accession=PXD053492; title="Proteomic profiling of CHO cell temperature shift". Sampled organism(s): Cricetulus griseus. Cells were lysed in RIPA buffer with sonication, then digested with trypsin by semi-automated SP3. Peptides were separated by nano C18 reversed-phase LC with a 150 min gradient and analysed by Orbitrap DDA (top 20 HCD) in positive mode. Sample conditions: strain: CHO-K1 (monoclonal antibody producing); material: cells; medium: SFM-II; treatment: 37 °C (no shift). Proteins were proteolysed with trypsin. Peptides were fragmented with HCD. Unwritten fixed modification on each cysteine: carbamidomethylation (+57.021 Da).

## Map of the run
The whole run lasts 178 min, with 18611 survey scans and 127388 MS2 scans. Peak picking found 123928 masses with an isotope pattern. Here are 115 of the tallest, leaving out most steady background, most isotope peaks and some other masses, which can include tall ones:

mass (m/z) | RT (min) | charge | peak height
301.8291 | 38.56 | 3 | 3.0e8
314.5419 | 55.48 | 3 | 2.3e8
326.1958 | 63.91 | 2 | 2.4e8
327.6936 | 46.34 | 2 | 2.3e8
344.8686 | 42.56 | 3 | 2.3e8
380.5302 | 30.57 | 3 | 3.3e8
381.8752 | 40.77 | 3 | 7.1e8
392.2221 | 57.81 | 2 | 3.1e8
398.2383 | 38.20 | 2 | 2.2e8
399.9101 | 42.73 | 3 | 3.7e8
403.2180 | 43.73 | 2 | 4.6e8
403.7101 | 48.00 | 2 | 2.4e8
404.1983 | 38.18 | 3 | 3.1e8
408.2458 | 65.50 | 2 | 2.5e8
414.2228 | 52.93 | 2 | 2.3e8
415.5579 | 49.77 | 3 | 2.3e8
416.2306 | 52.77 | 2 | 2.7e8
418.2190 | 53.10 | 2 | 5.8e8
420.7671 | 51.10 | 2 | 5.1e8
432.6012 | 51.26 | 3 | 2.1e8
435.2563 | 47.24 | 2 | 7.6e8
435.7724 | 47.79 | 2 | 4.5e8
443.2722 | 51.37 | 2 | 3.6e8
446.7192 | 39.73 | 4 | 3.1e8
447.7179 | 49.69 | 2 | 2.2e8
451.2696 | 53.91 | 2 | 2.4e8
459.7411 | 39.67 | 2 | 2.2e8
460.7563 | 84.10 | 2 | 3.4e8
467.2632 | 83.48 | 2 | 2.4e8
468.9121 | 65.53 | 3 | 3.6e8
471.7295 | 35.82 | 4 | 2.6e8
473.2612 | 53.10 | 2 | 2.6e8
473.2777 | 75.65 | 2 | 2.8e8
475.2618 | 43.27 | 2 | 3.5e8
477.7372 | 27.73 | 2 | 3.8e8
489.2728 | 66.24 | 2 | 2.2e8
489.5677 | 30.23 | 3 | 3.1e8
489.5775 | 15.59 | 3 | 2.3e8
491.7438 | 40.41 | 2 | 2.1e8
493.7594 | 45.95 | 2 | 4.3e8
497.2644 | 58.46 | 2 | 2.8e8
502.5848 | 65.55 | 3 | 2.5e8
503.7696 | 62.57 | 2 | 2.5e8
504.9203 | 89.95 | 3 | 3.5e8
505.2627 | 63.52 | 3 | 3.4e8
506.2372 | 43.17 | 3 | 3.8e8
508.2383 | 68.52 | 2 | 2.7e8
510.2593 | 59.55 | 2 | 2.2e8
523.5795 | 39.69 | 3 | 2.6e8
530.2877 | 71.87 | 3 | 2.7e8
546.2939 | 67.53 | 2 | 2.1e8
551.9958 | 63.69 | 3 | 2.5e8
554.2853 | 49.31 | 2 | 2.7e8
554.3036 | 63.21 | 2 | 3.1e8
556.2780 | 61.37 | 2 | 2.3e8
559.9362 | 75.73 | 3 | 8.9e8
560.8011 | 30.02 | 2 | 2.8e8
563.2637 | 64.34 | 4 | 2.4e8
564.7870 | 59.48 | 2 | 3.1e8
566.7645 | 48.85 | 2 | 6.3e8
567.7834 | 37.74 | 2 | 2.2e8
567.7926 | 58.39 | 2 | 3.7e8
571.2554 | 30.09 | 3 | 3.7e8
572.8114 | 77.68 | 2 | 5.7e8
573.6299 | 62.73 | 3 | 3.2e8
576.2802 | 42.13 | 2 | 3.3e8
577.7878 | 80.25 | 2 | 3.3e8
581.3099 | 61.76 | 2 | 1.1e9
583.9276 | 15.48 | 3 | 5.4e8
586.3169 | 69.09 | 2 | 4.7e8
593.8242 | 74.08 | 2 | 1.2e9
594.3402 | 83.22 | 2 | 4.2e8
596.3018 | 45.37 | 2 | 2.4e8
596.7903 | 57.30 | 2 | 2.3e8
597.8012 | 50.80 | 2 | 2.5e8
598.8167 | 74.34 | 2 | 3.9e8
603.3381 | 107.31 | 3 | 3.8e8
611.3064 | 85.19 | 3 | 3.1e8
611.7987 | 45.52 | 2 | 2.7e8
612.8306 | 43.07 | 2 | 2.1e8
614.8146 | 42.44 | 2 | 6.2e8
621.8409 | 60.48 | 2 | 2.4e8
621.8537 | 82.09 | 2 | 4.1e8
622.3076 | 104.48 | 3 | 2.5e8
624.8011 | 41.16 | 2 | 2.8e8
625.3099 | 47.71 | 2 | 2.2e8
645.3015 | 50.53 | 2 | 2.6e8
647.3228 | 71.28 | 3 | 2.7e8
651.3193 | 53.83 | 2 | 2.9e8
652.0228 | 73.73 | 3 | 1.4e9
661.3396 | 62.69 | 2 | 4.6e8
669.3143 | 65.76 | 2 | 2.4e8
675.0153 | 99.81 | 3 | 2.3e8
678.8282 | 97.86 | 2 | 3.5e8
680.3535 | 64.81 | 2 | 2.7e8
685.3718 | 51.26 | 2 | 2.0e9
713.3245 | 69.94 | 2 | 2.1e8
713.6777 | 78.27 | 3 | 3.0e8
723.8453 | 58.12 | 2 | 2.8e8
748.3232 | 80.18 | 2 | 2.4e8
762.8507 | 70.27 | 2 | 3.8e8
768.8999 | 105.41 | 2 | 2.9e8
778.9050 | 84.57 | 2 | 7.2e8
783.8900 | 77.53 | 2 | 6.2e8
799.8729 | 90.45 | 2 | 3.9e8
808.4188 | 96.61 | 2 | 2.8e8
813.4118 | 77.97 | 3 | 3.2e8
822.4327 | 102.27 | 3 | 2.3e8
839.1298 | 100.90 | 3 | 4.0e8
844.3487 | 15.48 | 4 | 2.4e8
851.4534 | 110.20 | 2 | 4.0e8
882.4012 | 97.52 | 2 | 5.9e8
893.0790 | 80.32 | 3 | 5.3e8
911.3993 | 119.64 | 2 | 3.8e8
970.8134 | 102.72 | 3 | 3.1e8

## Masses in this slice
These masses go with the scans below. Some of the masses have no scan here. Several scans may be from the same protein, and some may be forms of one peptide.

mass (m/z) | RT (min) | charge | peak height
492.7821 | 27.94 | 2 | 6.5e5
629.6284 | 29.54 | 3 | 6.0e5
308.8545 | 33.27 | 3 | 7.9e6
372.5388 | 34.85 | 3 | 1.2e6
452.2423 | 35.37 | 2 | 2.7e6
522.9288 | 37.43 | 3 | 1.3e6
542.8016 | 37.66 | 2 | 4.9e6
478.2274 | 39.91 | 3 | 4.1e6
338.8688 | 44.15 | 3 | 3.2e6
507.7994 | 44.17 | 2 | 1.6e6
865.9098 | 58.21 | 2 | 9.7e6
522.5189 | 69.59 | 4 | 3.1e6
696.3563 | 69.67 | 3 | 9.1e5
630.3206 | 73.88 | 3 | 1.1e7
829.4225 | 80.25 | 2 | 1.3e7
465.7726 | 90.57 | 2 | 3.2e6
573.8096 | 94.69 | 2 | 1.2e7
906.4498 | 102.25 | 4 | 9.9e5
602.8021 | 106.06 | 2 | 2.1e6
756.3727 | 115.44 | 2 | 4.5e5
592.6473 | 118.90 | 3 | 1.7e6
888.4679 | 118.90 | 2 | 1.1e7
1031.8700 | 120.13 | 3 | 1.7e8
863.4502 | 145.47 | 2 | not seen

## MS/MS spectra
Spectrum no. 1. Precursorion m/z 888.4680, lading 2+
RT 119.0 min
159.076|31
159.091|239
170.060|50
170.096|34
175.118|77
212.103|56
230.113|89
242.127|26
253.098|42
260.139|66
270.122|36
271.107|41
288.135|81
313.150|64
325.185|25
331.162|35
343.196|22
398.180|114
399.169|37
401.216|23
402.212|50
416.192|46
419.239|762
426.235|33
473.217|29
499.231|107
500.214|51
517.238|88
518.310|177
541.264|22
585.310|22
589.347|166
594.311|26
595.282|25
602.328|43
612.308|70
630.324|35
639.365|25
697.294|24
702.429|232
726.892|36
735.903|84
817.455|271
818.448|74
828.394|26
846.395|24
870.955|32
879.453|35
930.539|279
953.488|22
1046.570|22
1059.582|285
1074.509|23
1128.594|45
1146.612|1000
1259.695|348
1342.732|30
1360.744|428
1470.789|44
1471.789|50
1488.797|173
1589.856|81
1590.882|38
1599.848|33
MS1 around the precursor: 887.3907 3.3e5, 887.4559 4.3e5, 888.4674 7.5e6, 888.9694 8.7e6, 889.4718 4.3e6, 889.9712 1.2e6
Top hit: WTQTLSELDLAVPFR [99%]
Protein: Nuclear migration protein nudC (Nudc, A0A061IEW1)
Fragment assignments:
imm. W	159.091
y1	175.118
TQ-H2O internal	212.103
TQ internal	230.113
a2	260.139
b2-H2O	270.122
b2	288.135
TQT-H2O internal	313.150
QTL-H2O internal	325.185
TQT internal	331.162
QTL internal	343.196
b3-H2O	398.180
b3-NH3	399.169
y3-NH3	402.212
b3	416.192
y3	419.239
b4-H2O	499.231
b4-NH3	500.214
b4	517.238
y4	518.310
y5	589.347
a5	602.328
b5-H2O	612.308
b5	630.324
y6	702.429
y13-H2O²⁺	735.903
y7	817.455
b7-H2O	828.394
b7	846.395
y8	930.539
y9	1059.582
b9	1074.509
y10-H2O	1128.594
y10	1146.612
y11	1259.695
y12-H2O	1342.732
y12	1360.744
y13-H2O	1470.789
y13-NH3	1471.789
y13	1488.797
y14	1589.856

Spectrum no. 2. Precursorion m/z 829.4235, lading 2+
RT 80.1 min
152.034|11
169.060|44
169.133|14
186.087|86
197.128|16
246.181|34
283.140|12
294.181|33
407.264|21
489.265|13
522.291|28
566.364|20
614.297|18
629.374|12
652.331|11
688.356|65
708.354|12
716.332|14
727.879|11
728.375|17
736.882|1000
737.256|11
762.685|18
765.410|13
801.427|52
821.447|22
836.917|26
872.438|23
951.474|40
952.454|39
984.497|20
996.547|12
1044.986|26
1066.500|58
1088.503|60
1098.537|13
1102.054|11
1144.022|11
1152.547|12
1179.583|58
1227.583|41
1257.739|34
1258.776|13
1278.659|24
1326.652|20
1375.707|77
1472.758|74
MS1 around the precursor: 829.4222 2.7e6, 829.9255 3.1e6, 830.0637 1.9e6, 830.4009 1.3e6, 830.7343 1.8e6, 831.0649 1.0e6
Top hit: GQPPVIDGELYNEVK [99%]
Protein: Nuclear migration protein nudC (Nudc, A0A061IEW1)
Fragment assignments:
b2-NH3	169.060
PV-CO internal	169.133
b2	186.087
PV internal	197.128
y2	246.181
b3	283.140
PPV internal	294.181
PPVI internal	407.264
y4	489.265
PPVID internal	522.291
y5	652.331
y12²⁺	688.356
y13-H2O²⁺	727.879
y13-NH3²⁺	728.375
y13²⁺	736.882
y6	765.410
y8	951.474
y9	1066.500
b11-NH3	1152.547
y10	1179.583
y11	1278.659
y12	1375.707
y13	1472.758

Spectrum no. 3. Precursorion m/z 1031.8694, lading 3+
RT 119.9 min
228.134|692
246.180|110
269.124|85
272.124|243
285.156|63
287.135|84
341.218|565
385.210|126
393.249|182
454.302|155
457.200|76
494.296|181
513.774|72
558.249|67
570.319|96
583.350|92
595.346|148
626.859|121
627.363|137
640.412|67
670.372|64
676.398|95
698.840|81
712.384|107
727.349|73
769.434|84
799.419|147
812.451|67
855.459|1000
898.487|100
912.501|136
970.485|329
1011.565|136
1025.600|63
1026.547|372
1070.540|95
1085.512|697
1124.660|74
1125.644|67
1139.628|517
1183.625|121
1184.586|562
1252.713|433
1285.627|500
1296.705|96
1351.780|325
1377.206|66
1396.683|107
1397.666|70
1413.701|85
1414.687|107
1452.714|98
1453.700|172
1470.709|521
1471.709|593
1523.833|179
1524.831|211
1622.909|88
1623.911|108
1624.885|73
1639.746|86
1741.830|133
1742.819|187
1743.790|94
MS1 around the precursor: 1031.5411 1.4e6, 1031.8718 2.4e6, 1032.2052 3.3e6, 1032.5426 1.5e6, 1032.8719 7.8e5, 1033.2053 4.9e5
Top hit: no confident match

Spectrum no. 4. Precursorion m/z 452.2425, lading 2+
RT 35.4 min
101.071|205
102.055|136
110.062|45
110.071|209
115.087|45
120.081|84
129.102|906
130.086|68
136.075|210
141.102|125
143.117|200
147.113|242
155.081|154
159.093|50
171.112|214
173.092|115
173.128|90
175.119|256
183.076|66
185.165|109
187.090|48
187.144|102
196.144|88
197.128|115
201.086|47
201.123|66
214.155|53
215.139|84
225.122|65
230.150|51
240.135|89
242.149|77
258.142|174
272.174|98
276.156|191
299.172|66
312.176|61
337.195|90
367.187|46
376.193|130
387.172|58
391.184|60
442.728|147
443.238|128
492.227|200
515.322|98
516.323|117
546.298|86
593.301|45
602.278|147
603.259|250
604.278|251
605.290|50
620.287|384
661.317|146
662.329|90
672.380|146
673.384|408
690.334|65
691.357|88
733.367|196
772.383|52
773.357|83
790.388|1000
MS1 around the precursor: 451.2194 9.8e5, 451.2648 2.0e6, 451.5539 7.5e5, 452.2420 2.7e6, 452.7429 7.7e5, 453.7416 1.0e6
Top hit: LGIQTDEK [99%]
Protein: Glutathione reductase (Gsr, A0A3L7IJ87)
Fragment assignments:
imm. Q	101.071
imm. E	102.055
y1-H2O	129.102
y1-NH3	130.086
a2	143.117
y1	147.113
b2	171.112
y2-H2O	258.142
y2	276.156
GIQ internal	299.172
y6²⁺	367.187
y3	391.184
precursor-H2O²⁺	443.238
y4	492.227
y5-H2O	602.278
y5-NH3	603.259
y5	620.287
y6	733.367
y7-H2O	772.383
y7-NH3	773.357
y7	790.388

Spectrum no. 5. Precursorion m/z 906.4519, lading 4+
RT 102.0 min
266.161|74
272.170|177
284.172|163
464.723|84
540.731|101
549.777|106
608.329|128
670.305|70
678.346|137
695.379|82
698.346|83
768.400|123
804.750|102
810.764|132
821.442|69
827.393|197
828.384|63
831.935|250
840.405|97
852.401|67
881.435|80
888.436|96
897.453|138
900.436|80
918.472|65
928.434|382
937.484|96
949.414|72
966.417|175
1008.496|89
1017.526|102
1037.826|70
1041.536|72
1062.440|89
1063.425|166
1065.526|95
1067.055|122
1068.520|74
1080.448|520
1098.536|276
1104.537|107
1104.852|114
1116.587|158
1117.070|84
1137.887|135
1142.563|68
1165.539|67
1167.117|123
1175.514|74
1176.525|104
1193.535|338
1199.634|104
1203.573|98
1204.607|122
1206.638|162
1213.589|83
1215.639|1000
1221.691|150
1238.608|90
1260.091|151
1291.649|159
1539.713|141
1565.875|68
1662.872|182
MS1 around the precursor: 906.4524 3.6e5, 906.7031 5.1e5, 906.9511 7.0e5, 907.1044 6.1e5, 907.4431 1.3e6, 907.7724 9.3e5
Top hit: EDSKLDYDNIPTVVFSHPPIGTVGLTEDEAVHK [99%]
Protein: Glutathione reductase (Gsr, A0A3L7IJ87)
Fragment assignments:
y2-H2O	266.161
y2	284.172
y8²⁺	464.723
b9²⁺	540.731
y10²⁺	549.777
b6-H2O	670.305
y13²⁺	678.346
y6	698.346
y23³⁺	810.764
y7	827.393
y16²⁺	831.935
y8	928.434
b8	966.417
y19²⁺	1017.526
y9	1041.536
b9-H2O	1062.440
b9-NH3	1063.425
y20²⁺	1067.055
b9	1080.448
y10	1098.536
y21²⁺	1116.587
a10	1165.539
y22²⁺	1167.117
b10-H2O	1175.514
b10-NH3	1176.525
b10	1193.535
b22-H2O²⁺	1204.607
y23-H2O²⁺	1206.638
b22²⁺	1213.589
y23²⁺	1215.639
b24²⁺	1291.649
y16	1662.872

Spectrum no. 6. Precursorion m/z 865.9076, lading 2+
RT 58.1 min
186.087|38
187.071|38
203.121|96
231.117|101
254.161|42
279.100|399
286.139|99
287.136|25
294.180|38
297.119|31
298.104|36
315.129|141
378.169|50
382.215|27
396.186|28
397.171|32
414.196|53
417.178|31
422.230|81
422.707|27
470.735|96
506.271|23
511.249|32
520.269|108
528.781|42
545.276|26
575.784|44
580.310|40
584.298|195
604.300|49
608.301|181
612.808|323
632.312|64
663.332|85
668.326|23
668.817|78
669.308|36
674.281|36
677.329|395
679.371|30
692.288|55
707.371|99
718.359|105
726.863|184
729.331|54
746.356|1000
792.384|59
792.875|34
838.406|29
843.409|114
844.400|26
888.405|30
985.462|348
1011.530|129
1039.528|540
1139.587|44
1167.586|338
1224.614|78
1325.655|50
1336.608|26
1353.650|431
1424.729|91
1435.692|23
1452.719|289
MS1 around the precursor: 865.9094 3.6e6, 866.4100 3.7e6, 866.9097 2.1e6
Top hit: RPQYSNPPVQGEVME [99%]
Protein: Y box protein 1 (Ybx1, A0A8C2LH34)
Fragment assignments:
QG internal	186.087
GE internal	187.071
VM-CO internal	203.121
VM internal	231.117
b2	254.161
y2	279.100
GEV internal	286.139
PPV internal	294.180
QGE-H2O internal	297.119
QGE internal	315.129
y3	378.169
b3	382.215
SNPP internal	396.186
VQGE internal	414.196
GEVM internal	417.178
b8²⁺	470.735
PVQGE internal	511.249
b9²⁺	520.269
b4	545.276
b10-NH3²⁺	575.784
b10²⁺	584.298
b11-NH3²⁺	604.300
PPVQGE internal	608.301
b11²⁺	612.808
b5	632.312
b12-H2O²⁺	668.326
b12-NH3²⁺	668.817
y6-H2O	674.281
b12²⁺	677.329
y6	692.288
a6	718.359
b13²⁺	726.863
b6-NH3	729.331
b6	746.356
b14²⁺	792.384
b7	843.409
y8	888.405
y9	985.462
a9	1011.530
b9	1039.528
a10	1139.587
b10	1167.586
b11	1224.614
a12	1325.655
b12	1353.650
a13	1424.729
b13-NH3	1435.692
b13	1452.719

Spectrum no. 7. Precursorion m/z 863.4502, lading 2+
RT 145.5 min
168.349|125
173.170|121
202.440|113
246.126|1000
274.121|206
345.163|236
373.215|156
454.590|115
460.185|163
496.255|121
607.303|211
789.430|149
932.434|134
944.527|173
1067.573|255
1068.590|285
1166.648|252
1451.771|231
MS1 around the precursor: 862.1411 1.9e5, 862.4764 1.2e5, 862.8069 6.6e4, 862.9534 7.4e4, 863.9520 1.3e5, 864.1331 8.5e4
Top hit: CIADVVSLFITIMDK at M+1 [90%]
Protein: Vacuolar protein sorting-associated protein 28 homolog (Vps28, G3HWL5)
Fragment assignments:
a2	246.126
b2	274.121
b3	345.163
b4	460.185
y5	607.303
y9	1067.573
y10	1166.648
y13	1451.771

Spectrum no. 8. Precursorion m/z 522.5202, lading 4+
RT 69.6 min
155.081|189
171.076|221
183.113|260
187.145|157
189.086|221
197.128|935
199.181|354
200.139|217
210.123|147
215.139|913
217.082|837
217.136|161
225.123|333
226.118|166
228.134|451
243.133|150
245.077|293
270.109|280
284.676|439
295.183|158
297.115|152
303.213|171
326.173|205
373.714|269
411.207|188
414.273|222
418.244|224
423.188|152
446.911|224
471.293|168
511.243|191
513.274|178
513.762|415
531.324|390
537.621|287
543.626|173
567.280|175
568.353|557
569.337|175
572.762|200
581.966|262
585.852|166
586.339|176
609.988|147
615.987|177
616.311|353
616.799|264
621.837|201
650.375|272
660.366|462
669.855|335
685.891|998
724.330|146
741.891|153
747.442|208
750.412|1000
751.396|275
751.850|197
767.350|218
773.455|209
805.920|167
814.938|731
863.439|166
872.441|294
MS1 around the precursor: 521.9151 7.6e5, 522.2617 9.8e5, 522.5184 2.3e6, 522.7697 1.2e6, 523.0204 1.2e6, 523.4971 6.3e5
Top hit: ELTDEEAERLQLEIDRK [99%]
Protein: Nuclear migration protein nudC (Nudc, A0A061IEW1)
Fragment assignments:
a2	215.139
b2-H2O	225.123
b2	243.133
y2	303.213
b3-H2O	326.173
y3	418.244
y4	531.324
y13³⁺	543.626
y14³⁺	581.966
y9²⁺	585.852
y10²⁺	650.375
y5	660.366
y11²⁺	685.891
y12-NH3²⁺	741.891
y12²⁺	750.412
y6	773.455
y13-H2O²⁺	805.920
y13²⁺	814.938
y14-H2O²⁺	863.439
y14²⁺	872.441

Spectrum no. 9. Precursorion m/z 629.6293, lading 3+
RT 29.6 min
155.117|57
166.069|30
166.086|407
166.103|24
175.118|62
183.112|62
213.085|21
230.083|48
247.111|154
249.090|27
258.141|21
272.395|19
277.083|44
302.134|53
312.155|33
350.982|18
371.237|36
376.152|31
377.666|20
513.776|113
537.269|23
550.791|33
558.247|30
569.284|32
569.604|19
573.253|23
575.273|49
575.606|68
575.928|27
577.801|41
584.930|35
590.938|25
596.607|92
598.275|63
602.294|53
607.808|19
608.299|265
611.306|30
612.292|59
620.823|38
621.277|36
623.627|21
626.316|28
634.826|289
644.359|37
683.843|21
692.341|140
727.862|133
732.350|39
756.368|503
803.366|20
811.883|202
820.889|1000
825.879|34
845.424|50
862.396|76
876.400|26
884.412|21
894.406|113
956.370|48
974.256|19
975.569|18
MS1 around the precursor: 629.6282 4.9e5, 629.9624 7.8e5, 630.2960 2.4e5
Top hit: VM(+15.99)EGADNQGAGEQGRPVR [99%]
Protein: Y box protein 1 (Ybx1, A0A8C2LH34)
Fragment assignments:
y1	175.118
b2-CH4SO	183.112
b2	247.111
M(+15.99)E-CO internal	249.090
M(+15.99)E internal	277.083
b3-CH4SO	312.155
y3	371.237
b3	376.152
y10²⁺	513.776
y11-NH3²⁺	569.284
y11²⁺	577.801
y17³⁺	596.607
precursor-CH4SO³⁺	608.299
precursor-H2O³⁺	623.627
y12-NH3²⁺	626.316
y12²⁺	634.826
y13²⁺	692.341
y14²⁺	727.862
y15²⁺	756.368
y16-H2O²⁺	811.883
y16²⁺	820.889
y17²⁺	894.406

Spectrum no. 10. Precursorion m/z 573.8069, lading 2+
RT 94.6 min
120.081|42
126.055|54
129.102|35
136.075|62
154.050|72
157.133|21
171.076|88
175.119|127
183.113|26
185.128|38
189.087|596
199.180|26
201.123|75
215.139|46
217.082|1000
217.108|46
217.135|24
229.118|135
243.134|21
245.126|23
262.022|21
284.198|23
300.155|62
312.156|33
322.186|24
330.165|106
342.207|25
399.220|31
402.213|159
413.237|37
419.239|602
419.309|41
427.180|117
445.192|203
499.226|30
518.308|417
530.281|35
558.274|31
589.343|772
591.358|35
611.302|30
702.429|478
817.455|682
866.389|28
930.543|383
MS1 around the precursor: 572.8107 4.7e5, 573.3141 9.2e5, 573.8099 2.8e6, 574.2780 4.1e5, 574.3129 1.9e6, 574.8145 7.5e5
Relative to scan 1, the neutral mass is about 629.32 Da lighter. Recurring here: scan 1's y1, y3, y4, y5, y6, y7 and y8. Shifted by that mass: that scan's b9 to 445.192 (b4 here).
Top hit: SELDLAVPFR [99%]
Protein: Nuclear migration protein nudC (Nudc, A0A061IEW1)
Fragment assignments:
imm. F	120.081
LA-CO internal	157.133
y1	175.119
LA internal	185.128
a2	189.087
LD-CO internal	201.123
EL-CO internal	215.139
b2	217.082
PF-CO internal	217.135
LD internal	229.118
EL internal	243.134
PF internal	245.126
LAV internal	284.198
DLA internal	300.155
b3-H2O	312.156
y2	322.186
b3	330.165
DLAV internal	399.220
y3-NH3	402.213
LDLA internal	413.237
y3	419.239
b4-H2O	427.180
b4	445.192
y4	518.308
a5	530.281
b5	558.274
y5	589.343
b6-H2O	611.302
y6	702.429
y7	817.455
y8	930.543

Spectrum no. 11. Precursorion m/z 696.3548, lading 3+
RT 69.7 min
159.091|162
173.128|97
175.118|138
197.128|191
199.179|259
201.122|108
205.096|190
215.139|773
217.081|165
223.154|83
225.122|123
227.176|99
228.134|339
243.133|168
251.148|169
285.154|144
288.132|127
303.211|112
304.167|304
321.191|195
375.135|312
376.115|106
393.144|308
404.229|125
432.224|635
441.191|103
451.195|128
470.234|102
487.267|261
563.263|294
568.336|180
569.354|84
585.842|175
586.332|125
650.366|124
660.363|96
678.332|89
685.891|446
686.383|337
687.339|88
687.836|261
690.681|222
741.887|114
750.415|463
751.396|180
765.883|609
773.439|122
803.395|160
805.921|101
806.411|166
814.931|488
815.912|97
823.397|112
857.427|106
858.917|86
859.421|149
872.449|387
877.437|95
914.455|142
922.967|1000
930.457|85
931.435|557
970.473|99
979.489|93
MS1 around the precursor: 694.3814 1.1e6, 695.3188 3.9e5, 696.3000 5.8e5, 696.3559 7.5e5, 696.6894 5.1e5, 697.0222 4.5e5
The same neutral mass as scan 8, in a different charge state and at about the same time. Shared peaks include that scan's y5, y6, y9²⁺, y10²⁺, y11²⁺, y12²⁺, y13²⁺ and y14²⁺.
Top hit: ELTDEEAERLQLEIDRK [99%]
Protein: Nuclear migration protein nudC (Nudc, A0A061IEW1)
Fragment assignments:
a2	215.139
b2-H2O	225.122
b2	243.133
y2	303.211
b4-H2O	441.191
y9²⁺	585.842
y10²⁺	650.366
y5	660.363
y11²⁺	685.891
precursor-NH3³⁺	690.681
y12-NH3²⁺	741.887
y12²⁺	750.415
y6	773.439
y13-H2O²⁺	805.921
y13-NH3²⁺	806.411
y13²⁺	814.931
y14²⁺	872.449
y15-NH3²⁺	914.455
y15²⁺	922.967

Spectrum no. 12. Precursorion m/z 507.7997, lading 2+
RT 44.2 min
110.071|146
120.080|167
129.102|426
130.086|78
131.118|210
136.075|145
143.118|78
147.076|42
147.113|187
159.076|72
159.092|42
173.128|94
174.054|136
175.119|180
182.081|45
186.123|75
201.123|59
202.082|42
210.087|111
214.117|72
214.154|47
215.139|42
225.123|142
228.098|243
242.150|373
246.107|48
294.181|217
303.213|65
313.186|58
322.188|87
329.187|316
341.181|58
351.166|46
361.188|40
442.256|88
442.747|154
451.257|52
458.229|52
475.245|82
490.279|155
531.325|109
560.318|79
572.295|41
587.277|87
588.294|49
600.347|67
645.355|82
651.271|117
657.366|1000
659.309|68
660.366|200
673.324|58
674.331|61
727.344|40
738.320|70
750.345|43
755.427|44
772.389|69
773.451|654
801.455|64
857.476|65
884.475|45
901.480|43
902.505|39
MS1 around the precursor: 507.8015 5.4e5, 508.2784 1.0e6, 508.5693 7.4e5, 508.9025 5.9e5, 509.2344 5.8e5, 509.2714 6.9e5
Compared with scan 11, this peptide measures about 1072.46 Da lighter. The peaks in common include that scan's y2, y5 and y6.
Top hit: LQLEIDRK [99%]
Protein: Nuclear migration protein nudC (Nudc, A0A061IEW1)
Fragment assignments:
y1-H2O	129.102
y1-NH3	130.086
y1	147.113
a2	214.154
b2-NH3	225.123
b2	242.150
y2	303.213
y7-H2O²⁺	442.256
y7-NH3²⁺	442.747
y7²⁺	451.257
y4	531.325
y5	660.366
y6	773.451
y7-NH3	884.475

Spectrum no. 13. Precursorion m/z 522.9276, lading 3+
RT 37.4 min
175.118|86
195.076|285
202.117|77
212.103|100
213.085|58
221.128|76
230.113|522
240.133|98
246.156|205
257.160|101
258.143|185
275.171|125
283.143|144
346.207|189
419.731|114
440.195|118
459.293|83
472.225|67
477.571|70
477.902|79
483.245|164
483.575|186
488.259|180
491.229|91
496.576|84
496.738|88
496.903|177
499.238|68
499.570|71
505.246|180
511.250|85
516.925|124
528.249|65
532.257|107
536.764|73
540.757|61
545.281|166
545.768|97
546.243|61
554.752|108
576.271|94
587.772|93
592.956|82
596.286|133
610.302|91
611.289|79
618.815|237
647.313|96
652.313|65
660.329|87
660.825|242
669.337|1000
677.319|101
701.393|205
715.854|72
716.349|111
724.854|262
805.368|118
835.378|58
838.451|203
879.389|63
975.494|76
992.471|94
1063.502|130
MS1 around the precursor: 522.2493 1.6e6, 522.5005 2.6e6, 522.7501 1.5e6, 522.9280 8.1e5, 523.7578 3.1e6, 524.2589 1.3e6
Top hit: TQTFNHHNQLAQK [99%]
Protein: Nuclear migration protein nudC (Nudc, A0A061IEW1)
Fragment assignments:
a2	202.117
b2-H2O	212.103
b2-NH3	213.085
b2	230.113
y2-H2O	257.160
y2-NH3	258.143
y2	275.171
y3	346.207
y7²⁺	419.731
y4	459.293
y8²⁺	488.259
precursor-H2O³⁺	516.925
y9-NH3²⁺	536.764
y9²⁺	545.281
b9²⁺	554.752
y10-NH3²⁺	610.302
b10²⁺	611.289
y10²⁺	618.815
y11-H2O²⁺	660.329
y11-NH3²⁺	660.825
y11²⁺	669.337
y6	701.393
y12-NH3²⁺	724.854
y7	838.451

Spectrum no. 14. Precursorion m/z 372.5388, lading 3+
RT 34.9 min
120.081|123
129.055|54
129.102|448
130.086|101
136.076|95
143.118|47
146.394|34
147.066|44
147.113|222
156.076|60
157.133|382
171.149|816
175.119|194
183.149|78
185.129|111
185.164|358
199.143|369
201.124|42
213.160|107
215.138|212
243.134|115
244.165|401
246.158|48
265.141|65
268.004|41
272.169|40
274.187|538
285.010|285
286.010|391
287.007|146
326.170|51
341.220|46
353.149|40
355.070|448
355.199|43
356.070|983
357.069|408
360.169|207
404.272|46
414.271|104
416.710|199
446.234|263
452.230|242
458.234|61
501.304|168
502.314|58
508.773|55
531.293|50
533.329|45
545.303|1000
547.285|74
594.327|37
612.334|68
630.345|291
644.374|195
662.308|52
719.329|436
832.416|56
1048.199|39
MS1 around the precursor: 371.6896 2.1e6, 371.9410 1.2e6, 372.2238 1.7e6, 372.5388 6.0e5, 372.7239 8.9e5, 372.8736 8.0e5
Top hit: VLAIGDEKDR [99%]
Protein: General transcription factor III C 1 (Gtf3c1, A0A8C2LGB1)
Fragment assignments:
y1	175.119
a2	185.164
b2	213.160
y4-H2O²⁺	265.141
y6²⁺	360.169
y7²⁺	416.710
y8²⁺	452.230
y9²⁺	508.773
y4	547.285
y5	662.308
y6	719.329
y7	832.416

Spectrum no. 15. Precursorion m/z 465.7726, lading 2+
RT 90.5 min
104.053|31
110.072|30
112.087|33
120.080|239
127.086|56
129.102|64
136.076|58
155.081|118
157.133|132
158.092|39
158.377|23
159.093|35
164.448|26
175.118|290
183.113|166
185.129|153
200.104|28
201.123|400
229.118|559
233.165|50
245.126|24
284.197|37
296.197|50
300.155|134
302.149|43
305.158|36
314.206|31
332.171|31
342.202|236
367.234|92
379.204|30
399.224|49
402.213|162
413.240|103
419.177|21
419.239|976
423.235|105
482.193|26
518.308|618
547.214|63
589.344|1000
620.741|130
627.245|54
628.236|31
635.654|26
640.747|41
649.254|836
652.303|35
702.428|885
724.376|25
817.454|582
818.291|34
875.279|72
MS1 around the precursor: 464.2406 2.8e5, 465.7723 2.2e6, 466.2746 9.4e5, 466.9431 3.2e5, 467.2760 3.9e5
Relative to scan 10, this peptide measures about 216.07 Da lighter. Recurring here: that scan's y1, y3, y4, y5, y6 and y7. Shifted by that mass: that scan's b4 to 229.118 (b2 here), b5 to 342.202 (b3 here).
Top hit: LDLAVPFR [99%]
Protein: Nuclear migration protein nudC (Nudc, A0A061IEW1)
Fragment assignments:
imm. R-NH3	112.087
imm. F	120.080
LA-CO internal	157.133
y1-NH3	158.092
y1	175.118
LA internal	185.129
a2	201.123
b2	229.118
PF internal	245.126
LAV internal	284.197
DLA internal	300.155
y2-NH3	305.158
a3	314.206
b3	342.202
DLAV internal	399.224
y3-NH3	402.213
b4	413.240
y3	419.239
y4	518.308
y5	589.344
y6	702.428
y7	817.454

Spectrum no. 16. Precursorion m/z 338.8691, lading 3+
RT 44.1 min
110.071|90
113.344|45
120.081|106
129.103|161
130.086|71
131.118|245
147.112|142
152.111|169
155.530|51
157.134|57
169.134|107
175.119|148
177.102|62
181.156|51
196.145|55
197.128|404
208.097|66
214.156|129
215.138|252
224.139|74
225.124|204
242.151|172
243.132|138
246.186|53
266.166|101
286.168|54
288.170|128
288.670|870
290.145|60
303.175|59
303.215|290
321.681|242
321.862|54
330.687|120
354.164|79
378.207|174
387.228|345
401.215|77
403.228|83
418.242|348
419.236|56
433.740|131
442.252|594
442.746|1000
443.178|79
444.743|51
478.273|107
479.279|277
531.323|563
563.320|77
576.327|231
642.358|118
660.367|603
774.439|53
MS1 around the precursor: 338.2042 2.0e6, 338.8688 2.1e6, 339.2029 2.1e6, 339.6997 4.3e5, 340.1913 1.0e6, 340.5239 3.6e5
Same neutral mass as scan 12, in a different charge state and at about the same time. Shared peaks include that scan's b2, y1, y2, y4 and y5.
Top hit: LQLEIDRK [99%]
Protein: Nuclear migration protein nudC (Nudc, A0A061IEW1)
Fragment assignments:
y1-H2O	129.103
y1-NH3	130.086
y1	147.112
y2²⁺	152.111
a2	214.156
LE-CO internal	215.138
b2-H2O	224.139
b2-NH3	225.124
b2	242.151
LE internal	243.132
y4²⁺	266.166
y2	303.215
y5-H2O²⁺	321.681
y5²⁺	330.687
y6²⁺	387.228
y3-NH3	401.215
y3	418.242
y7-H2O²⁺	442.252
y7-NH3²⁺	442.746
y4	531.323
y5-H2O	642.358
y5	660.367

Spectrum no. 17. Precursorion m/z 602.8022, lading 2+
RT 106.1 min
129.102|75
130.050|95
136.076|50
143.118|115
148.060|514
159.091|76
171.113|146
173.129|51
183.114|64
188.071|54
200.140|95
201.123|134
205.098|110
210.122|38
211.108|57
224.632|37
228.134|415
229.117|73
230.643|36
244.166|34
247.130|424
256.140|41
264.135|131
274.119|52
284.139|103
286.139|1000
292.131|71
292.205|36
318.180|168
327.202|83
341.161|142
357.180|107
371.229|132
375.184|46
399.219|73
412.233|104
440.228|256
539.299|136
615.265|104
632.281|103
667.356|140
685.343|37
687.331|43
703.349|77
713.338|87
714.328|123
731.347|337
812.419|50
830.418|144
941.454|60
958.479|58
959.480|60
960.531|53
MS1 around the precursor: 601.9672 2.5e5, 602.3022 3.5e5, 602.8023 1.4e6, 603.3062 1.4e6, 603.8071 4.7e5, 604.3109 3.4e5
Top hit: QYPWGVVQVE [99%]
Protein: Septin (Septin11, A0A9J7J874)
Fragment assignments:
y1-H2O	130.050
imm. Y	136.076
y1	148.060
imm. W	159.091
y2-H2O	229.117
y2	247.130
a2	264.135
b2-H2O	274.119
b2	292.131
VVQ internal	327.202
PWG internal	341.161
y3-H2O	357.180
y3	375.184
PWGV internal	440.228
PWGVV internal	539.299
b5-NH3	615.265
b5	632.281
PWGVVQ internal	667.356
b6-H2O	713.338
b6-NH3	714.328
b6	731.347
b7-H2O	812.419
b7	830.418
b8-NH3	941.454
b8	958.479
b8 M+1	959.480

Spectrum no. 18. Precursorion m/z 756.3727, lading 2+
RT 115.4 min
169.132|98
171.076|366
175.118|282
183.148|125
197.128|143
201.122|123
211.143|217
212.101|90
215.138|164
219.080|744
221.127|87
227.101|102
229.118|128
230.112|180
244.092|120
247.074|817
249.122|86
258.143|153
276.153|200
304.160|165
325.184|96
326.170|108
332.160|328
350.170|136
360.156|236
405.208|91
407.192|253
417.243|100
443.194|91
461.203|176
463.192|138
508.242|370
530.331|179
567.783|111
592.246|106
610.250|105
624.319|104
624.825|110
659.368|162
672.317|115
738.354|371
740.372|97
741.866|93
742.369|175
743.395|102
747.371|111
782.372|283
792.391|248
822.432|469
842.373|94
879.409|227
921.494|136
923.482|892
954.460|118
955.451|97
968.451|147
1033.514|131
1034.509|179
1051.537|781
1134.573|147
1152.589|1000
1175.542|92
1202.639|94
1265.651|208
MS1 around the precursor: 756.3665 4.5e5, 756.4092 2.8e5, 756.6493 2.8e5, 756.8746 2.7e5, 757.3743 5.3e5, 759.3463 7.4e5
Top hit: DMLTQTYELIER [99%]
Protein: General transcription factor III C 1 (Gtf3c1, A0A8C2LGB1)
Fragment assignments:
y1	175.118
LT-H2O internal	197.128
TQ-H2O internal	212.101
LT internal	215.138
a2	219.080
TQ internal	230.112
b2	247.074
y2	304.160
a3	332.160
b3	360.156
y3	417.243
b4-H2O	443.194
b4	461.203
y4	530.331
y9-H2O²⁺	567.783
y10-NH3²⁺	624.825
y5	659.368
precursor-H2O²⁺	747.371
y6	822.432
y7	923.482
y8-H2O	1033.514
y8-NH3	1034.509
y8	1051.537
y9-H2O	1134.573
y9	1152.589
y10	1265.651

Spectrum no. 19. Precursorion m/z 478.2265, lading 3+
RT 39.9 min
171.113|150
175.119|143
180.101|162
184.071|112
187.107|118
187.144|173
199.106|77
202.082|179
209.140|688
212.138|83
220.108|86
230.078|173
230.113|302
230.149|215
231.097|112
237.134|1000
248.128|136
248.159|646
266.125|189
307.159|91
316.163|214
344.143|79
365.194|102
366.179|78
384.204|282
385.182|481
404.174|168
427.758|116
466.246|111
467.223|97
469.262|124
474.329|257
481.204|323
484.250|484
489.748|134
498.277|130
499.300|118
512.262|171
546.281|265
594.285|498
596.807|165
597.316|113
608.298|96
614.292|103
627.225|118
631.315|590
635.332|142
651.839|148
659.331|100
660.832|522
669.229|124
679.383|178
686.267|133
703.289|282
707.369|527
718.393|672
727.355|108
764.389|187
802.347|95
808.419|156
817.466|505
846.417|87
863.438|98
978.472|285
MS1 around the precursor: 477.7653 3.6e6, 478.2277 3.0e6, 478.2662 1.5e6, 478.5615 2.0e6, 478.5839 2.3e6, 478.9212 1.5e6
Top hit: NDTKEDVFVHQT [99%]
Protein: Y box protein 1 (Ybx1, A0A8C2LH34)
Fragment assignments:
a2	202.082
b2	230.078
b4²⁺	230.113
y2-NH3	231.097
y2	248.128
y5-H2O²⁺	307.159
y5²⁺	316.163
EDV internal	344.143
VHQ internal	365.194
FVH internal	384.204
y3	385.182
y4-H2O	466.246
y4-NH3	467.223
y4	484.250
FVHQ internal	512.262
y5-NH3	614.292
y5	631.315
b6-NH3	686.267
b6	703.289
b7	802.347

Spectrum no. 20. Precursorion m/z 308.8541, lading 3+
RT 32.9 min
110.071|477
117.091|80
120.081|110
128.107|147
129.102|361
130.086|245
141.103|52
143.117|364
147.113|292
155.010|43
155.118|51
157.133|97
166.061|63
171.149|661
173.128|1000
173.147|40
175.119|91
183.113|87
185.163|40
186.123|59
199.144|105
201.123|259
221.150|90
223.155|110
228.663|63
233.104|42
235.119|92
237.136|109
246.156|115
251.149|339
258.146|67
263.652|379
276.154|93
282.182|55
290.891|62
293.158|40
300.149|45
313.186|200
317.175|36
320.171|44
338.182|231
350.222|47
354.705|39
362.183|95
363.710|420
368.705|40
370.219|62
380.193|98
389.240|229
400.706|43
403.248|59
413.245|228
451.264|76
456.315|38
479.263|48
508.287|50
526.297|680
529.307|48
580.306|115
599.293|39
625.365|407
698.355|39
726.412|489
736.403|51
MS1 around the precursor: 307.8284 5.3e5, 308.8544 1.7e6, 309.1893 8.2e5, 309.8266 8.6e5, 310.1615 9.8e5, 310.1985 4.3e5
Top hit: VVTVHLEK [99%]
Protein: Nuclear migration protein nudC (Nudc, A0A061IEW1)
Fragment assignments:
imm. H	110.071
y1-H2O	129.102
y1-NH3	130.086
y1	147.113
a2	171.149
VT-CO internal	173.128
VT-H2O internal	183.113
b2	199.144
VT internal	201.123
HL-CO internal	223.155
VH internal	237.136
HL internal	251.149
y2-H2O	258.146
y4²⁺	263.652
y2	276.154
b3-H2O	282.182
y5²⁺	313.186
TVH-H2O internal	320.171
TVH internal	338.182
y6-H2O²⁺	354.705
HLE-H2O internal	362.183
y6²⁺	363.710
HLE internal	380.193
y3	389.240
y7²⁺	413.245
TVHL internal	451.264
VHLE internal	479.263
y4-H2O	508.287
y4	526.297
y5	625.365
y6	726.412

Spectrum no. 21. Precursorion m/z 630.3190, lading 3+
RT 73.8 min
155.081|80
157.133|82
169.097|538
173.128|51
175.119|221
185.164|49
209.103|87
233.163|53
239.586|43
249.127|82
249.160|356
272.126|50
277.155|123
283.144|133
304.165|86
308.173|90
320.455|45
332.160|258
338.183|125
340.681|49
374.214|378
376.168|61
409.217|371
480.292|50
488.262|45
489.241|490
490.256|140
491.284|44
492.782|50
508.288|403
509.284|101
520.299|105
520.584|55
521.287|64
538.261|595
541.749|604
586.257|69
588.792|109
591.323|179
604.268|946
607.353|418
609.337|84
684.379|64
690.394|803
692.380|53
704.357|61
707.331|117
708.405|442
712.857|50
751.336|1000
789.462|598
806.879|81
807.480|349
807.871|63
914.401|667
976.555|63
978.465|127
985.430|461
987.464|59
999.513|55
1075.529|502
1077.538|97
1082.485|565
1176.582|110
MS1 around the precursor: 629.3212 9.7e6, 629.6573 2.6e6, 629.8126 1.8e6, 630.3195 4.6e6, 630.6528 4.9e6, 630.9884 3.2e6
Top hit: IYSTTFTPMYHAVTTR [90%]
Protein: Glutathione reductase (Gsr, A0A3L7IJ87)
Fragment assignments:
y1	175.119
a2	249.160
b2	277.155
y9²⁺	538.261
y10²⁺	588.792
y6	684.379
b12²⁺	707.331
y12²⁺	712.857
y14²⁺	806.879
y8	978.465
y9	1075.529
y10	1176.582

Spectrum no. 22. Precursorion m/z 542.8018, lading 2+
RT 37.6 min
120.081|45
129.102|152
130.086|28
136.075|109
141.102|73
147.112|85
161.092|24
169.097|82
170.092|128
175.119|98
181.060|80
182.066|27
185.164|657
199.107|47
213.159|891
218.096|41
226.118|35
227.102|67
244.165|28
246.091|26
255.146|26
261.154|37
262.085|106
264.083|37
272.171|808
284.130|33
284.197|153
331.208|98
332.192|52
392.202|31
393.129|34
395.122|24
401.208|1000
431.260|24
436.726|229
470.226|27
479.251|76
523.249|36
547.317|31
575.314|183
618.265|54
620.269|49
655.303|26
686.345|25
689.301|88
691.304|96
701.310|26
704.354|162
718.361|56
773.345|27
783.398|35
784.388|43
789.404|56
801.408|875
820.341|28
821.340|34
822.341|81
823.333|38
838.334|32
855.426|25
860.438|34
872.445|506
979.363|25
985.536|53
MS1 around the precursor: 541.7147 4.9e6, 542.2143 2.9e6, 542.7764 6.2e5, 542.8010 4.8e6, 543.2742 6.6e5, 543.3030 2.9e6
Top hit: VLLDDKEPR [95%]
Protein: Cytochrome P450 4F6 isoform X1 (LOC100774594, A0A9J7GXP7)
Fragment assignments:
y1	175.119
a2	185.164
EP-CO internal	199.107
b2	213.159
EP internal	227.102
y2-NH3	255.146
y2	272.171
y7²⁺	436.726
DKEP internal	470.226
y7-NH3	855.426
y7	872.445
y8	985.536

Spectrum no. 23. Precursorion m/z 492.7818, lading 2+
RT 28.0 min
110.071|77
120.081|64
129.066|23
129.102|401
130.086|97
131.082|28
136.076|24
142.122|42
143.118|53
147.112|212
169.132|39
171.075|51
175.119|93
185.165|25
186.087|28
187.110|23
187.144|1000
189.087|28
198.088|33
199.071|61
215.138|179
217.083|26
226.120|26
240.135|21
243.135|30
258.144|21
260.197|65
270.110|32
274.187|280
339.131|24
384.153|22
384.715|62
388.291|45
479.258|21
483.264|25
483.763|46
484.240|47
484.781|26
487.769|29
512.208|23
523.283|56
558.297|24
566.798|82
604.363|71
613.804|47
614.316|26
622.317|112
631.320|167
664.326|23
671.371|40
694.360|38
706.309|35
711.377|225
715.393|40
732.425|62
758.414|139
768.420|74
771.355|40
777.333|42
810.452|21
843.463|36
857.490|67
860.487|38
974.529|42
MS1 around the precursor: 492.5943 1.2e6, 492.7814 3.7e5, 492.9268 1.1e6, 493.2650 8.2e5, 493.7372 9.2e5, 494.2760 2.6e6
Top hit: none found
Seems to contain ions of: TIESANQQTDKLK (3+), giving y1 147.112, b2 215.138, y2 260.197, y3 388.291, y5 604.363, y6 732.425, y7 860.487, y8 974.529

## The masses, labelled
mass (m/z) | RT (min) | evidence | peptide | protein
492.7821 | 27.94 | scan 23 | unknown | -
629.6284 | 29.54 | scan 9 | VM(+15.99)EGADNQGAGEQGRPVR | Ybx1
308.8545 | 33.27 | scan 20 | VVTVHLEK | Nudc
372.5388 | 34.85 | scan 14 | VLAIGDEKDR | Gtf3c1
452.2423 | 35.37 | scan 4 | LGIQTDEK | Gsr
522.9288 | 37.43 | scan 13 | TQTFNHHNQLAQK | Nudc
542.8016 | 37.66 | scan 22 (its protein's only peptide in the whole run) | VLLDDKEPR | Cytochrome P450 4F6 isoform X1 (A0A9J7GXP7) (rests on one peptide)
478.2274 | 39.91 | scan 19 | NDTKEDVFVHQT | Ybx1
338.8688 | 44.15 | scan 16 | LQLEIDRK | Nudc
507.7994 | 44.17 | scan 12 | LQLEIDRK | Nudc
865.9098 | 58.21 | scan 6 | RPQYSNPPVQGEVME | Ybx1
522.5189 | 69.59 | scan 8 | ELTDEEAERLQLEIDRK | Nudc
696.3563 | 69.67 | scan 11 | ELTDEEAERLQLEIDRK | Nudc
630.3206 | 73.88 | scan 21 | IYSTTFTPMYHAVTTR | Gsr
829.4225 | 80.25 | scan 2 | GQPPVIDGELYNEVK | Nudc
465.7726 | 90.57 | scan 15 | LDLAVPFR | Nudc
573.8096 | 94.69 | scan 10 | SELDLAVPFR | Nudc
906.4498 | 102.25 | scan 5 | EDSKLDYDNIPTVVFSHPPIGTVGLTEDEAVHK | Gsr
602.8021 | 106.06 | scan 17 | QYPWGVVQVE | Septin11
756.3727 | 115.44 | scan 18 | DMLTQTYELIER | Gtf3c1
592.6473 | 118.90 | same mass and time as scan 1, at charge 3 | WTQTLSELDLAVPFR | Nudc
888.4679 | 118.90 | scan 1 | WTQTLSELDLAVPFR | Nudc
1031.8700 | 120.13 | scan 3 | unknown | -
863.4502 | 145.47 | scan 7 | CIADVVSLFITIMDK at M+1 | Vps28

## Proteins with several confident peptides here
- Scans 1, 2, 8, 10, 11, 12, 13, 15, 16 and 20: 8 peptides of Nuclear migration protein nudC (Nudc, A0A061IEW1). These scans cover residues 56-68, 106-122, 174-188, 213-227 and 240-247 of its 331 residues.
- Scans 4, 5 and 21: 3 peptides of Glutathione reductase (Gsr, A0A3L7IJ87). These scans cover residues 323-330, 378-410 and 418-433 of its 498 residues.
- Scans 6, 9 and 19: 3 peptides of Y box protein 1 (Ybx1, A0A8C2LH34). These scans cover residues 76-87 and 203-232 of its 322 residues.
- Scans 14 and 18: 2 peptides of General transcription factor III C 1 (Gtf3c1, A0A8C2LGB1). These scans cover residues 370-381 and 1397-1406 of its 2106 residues.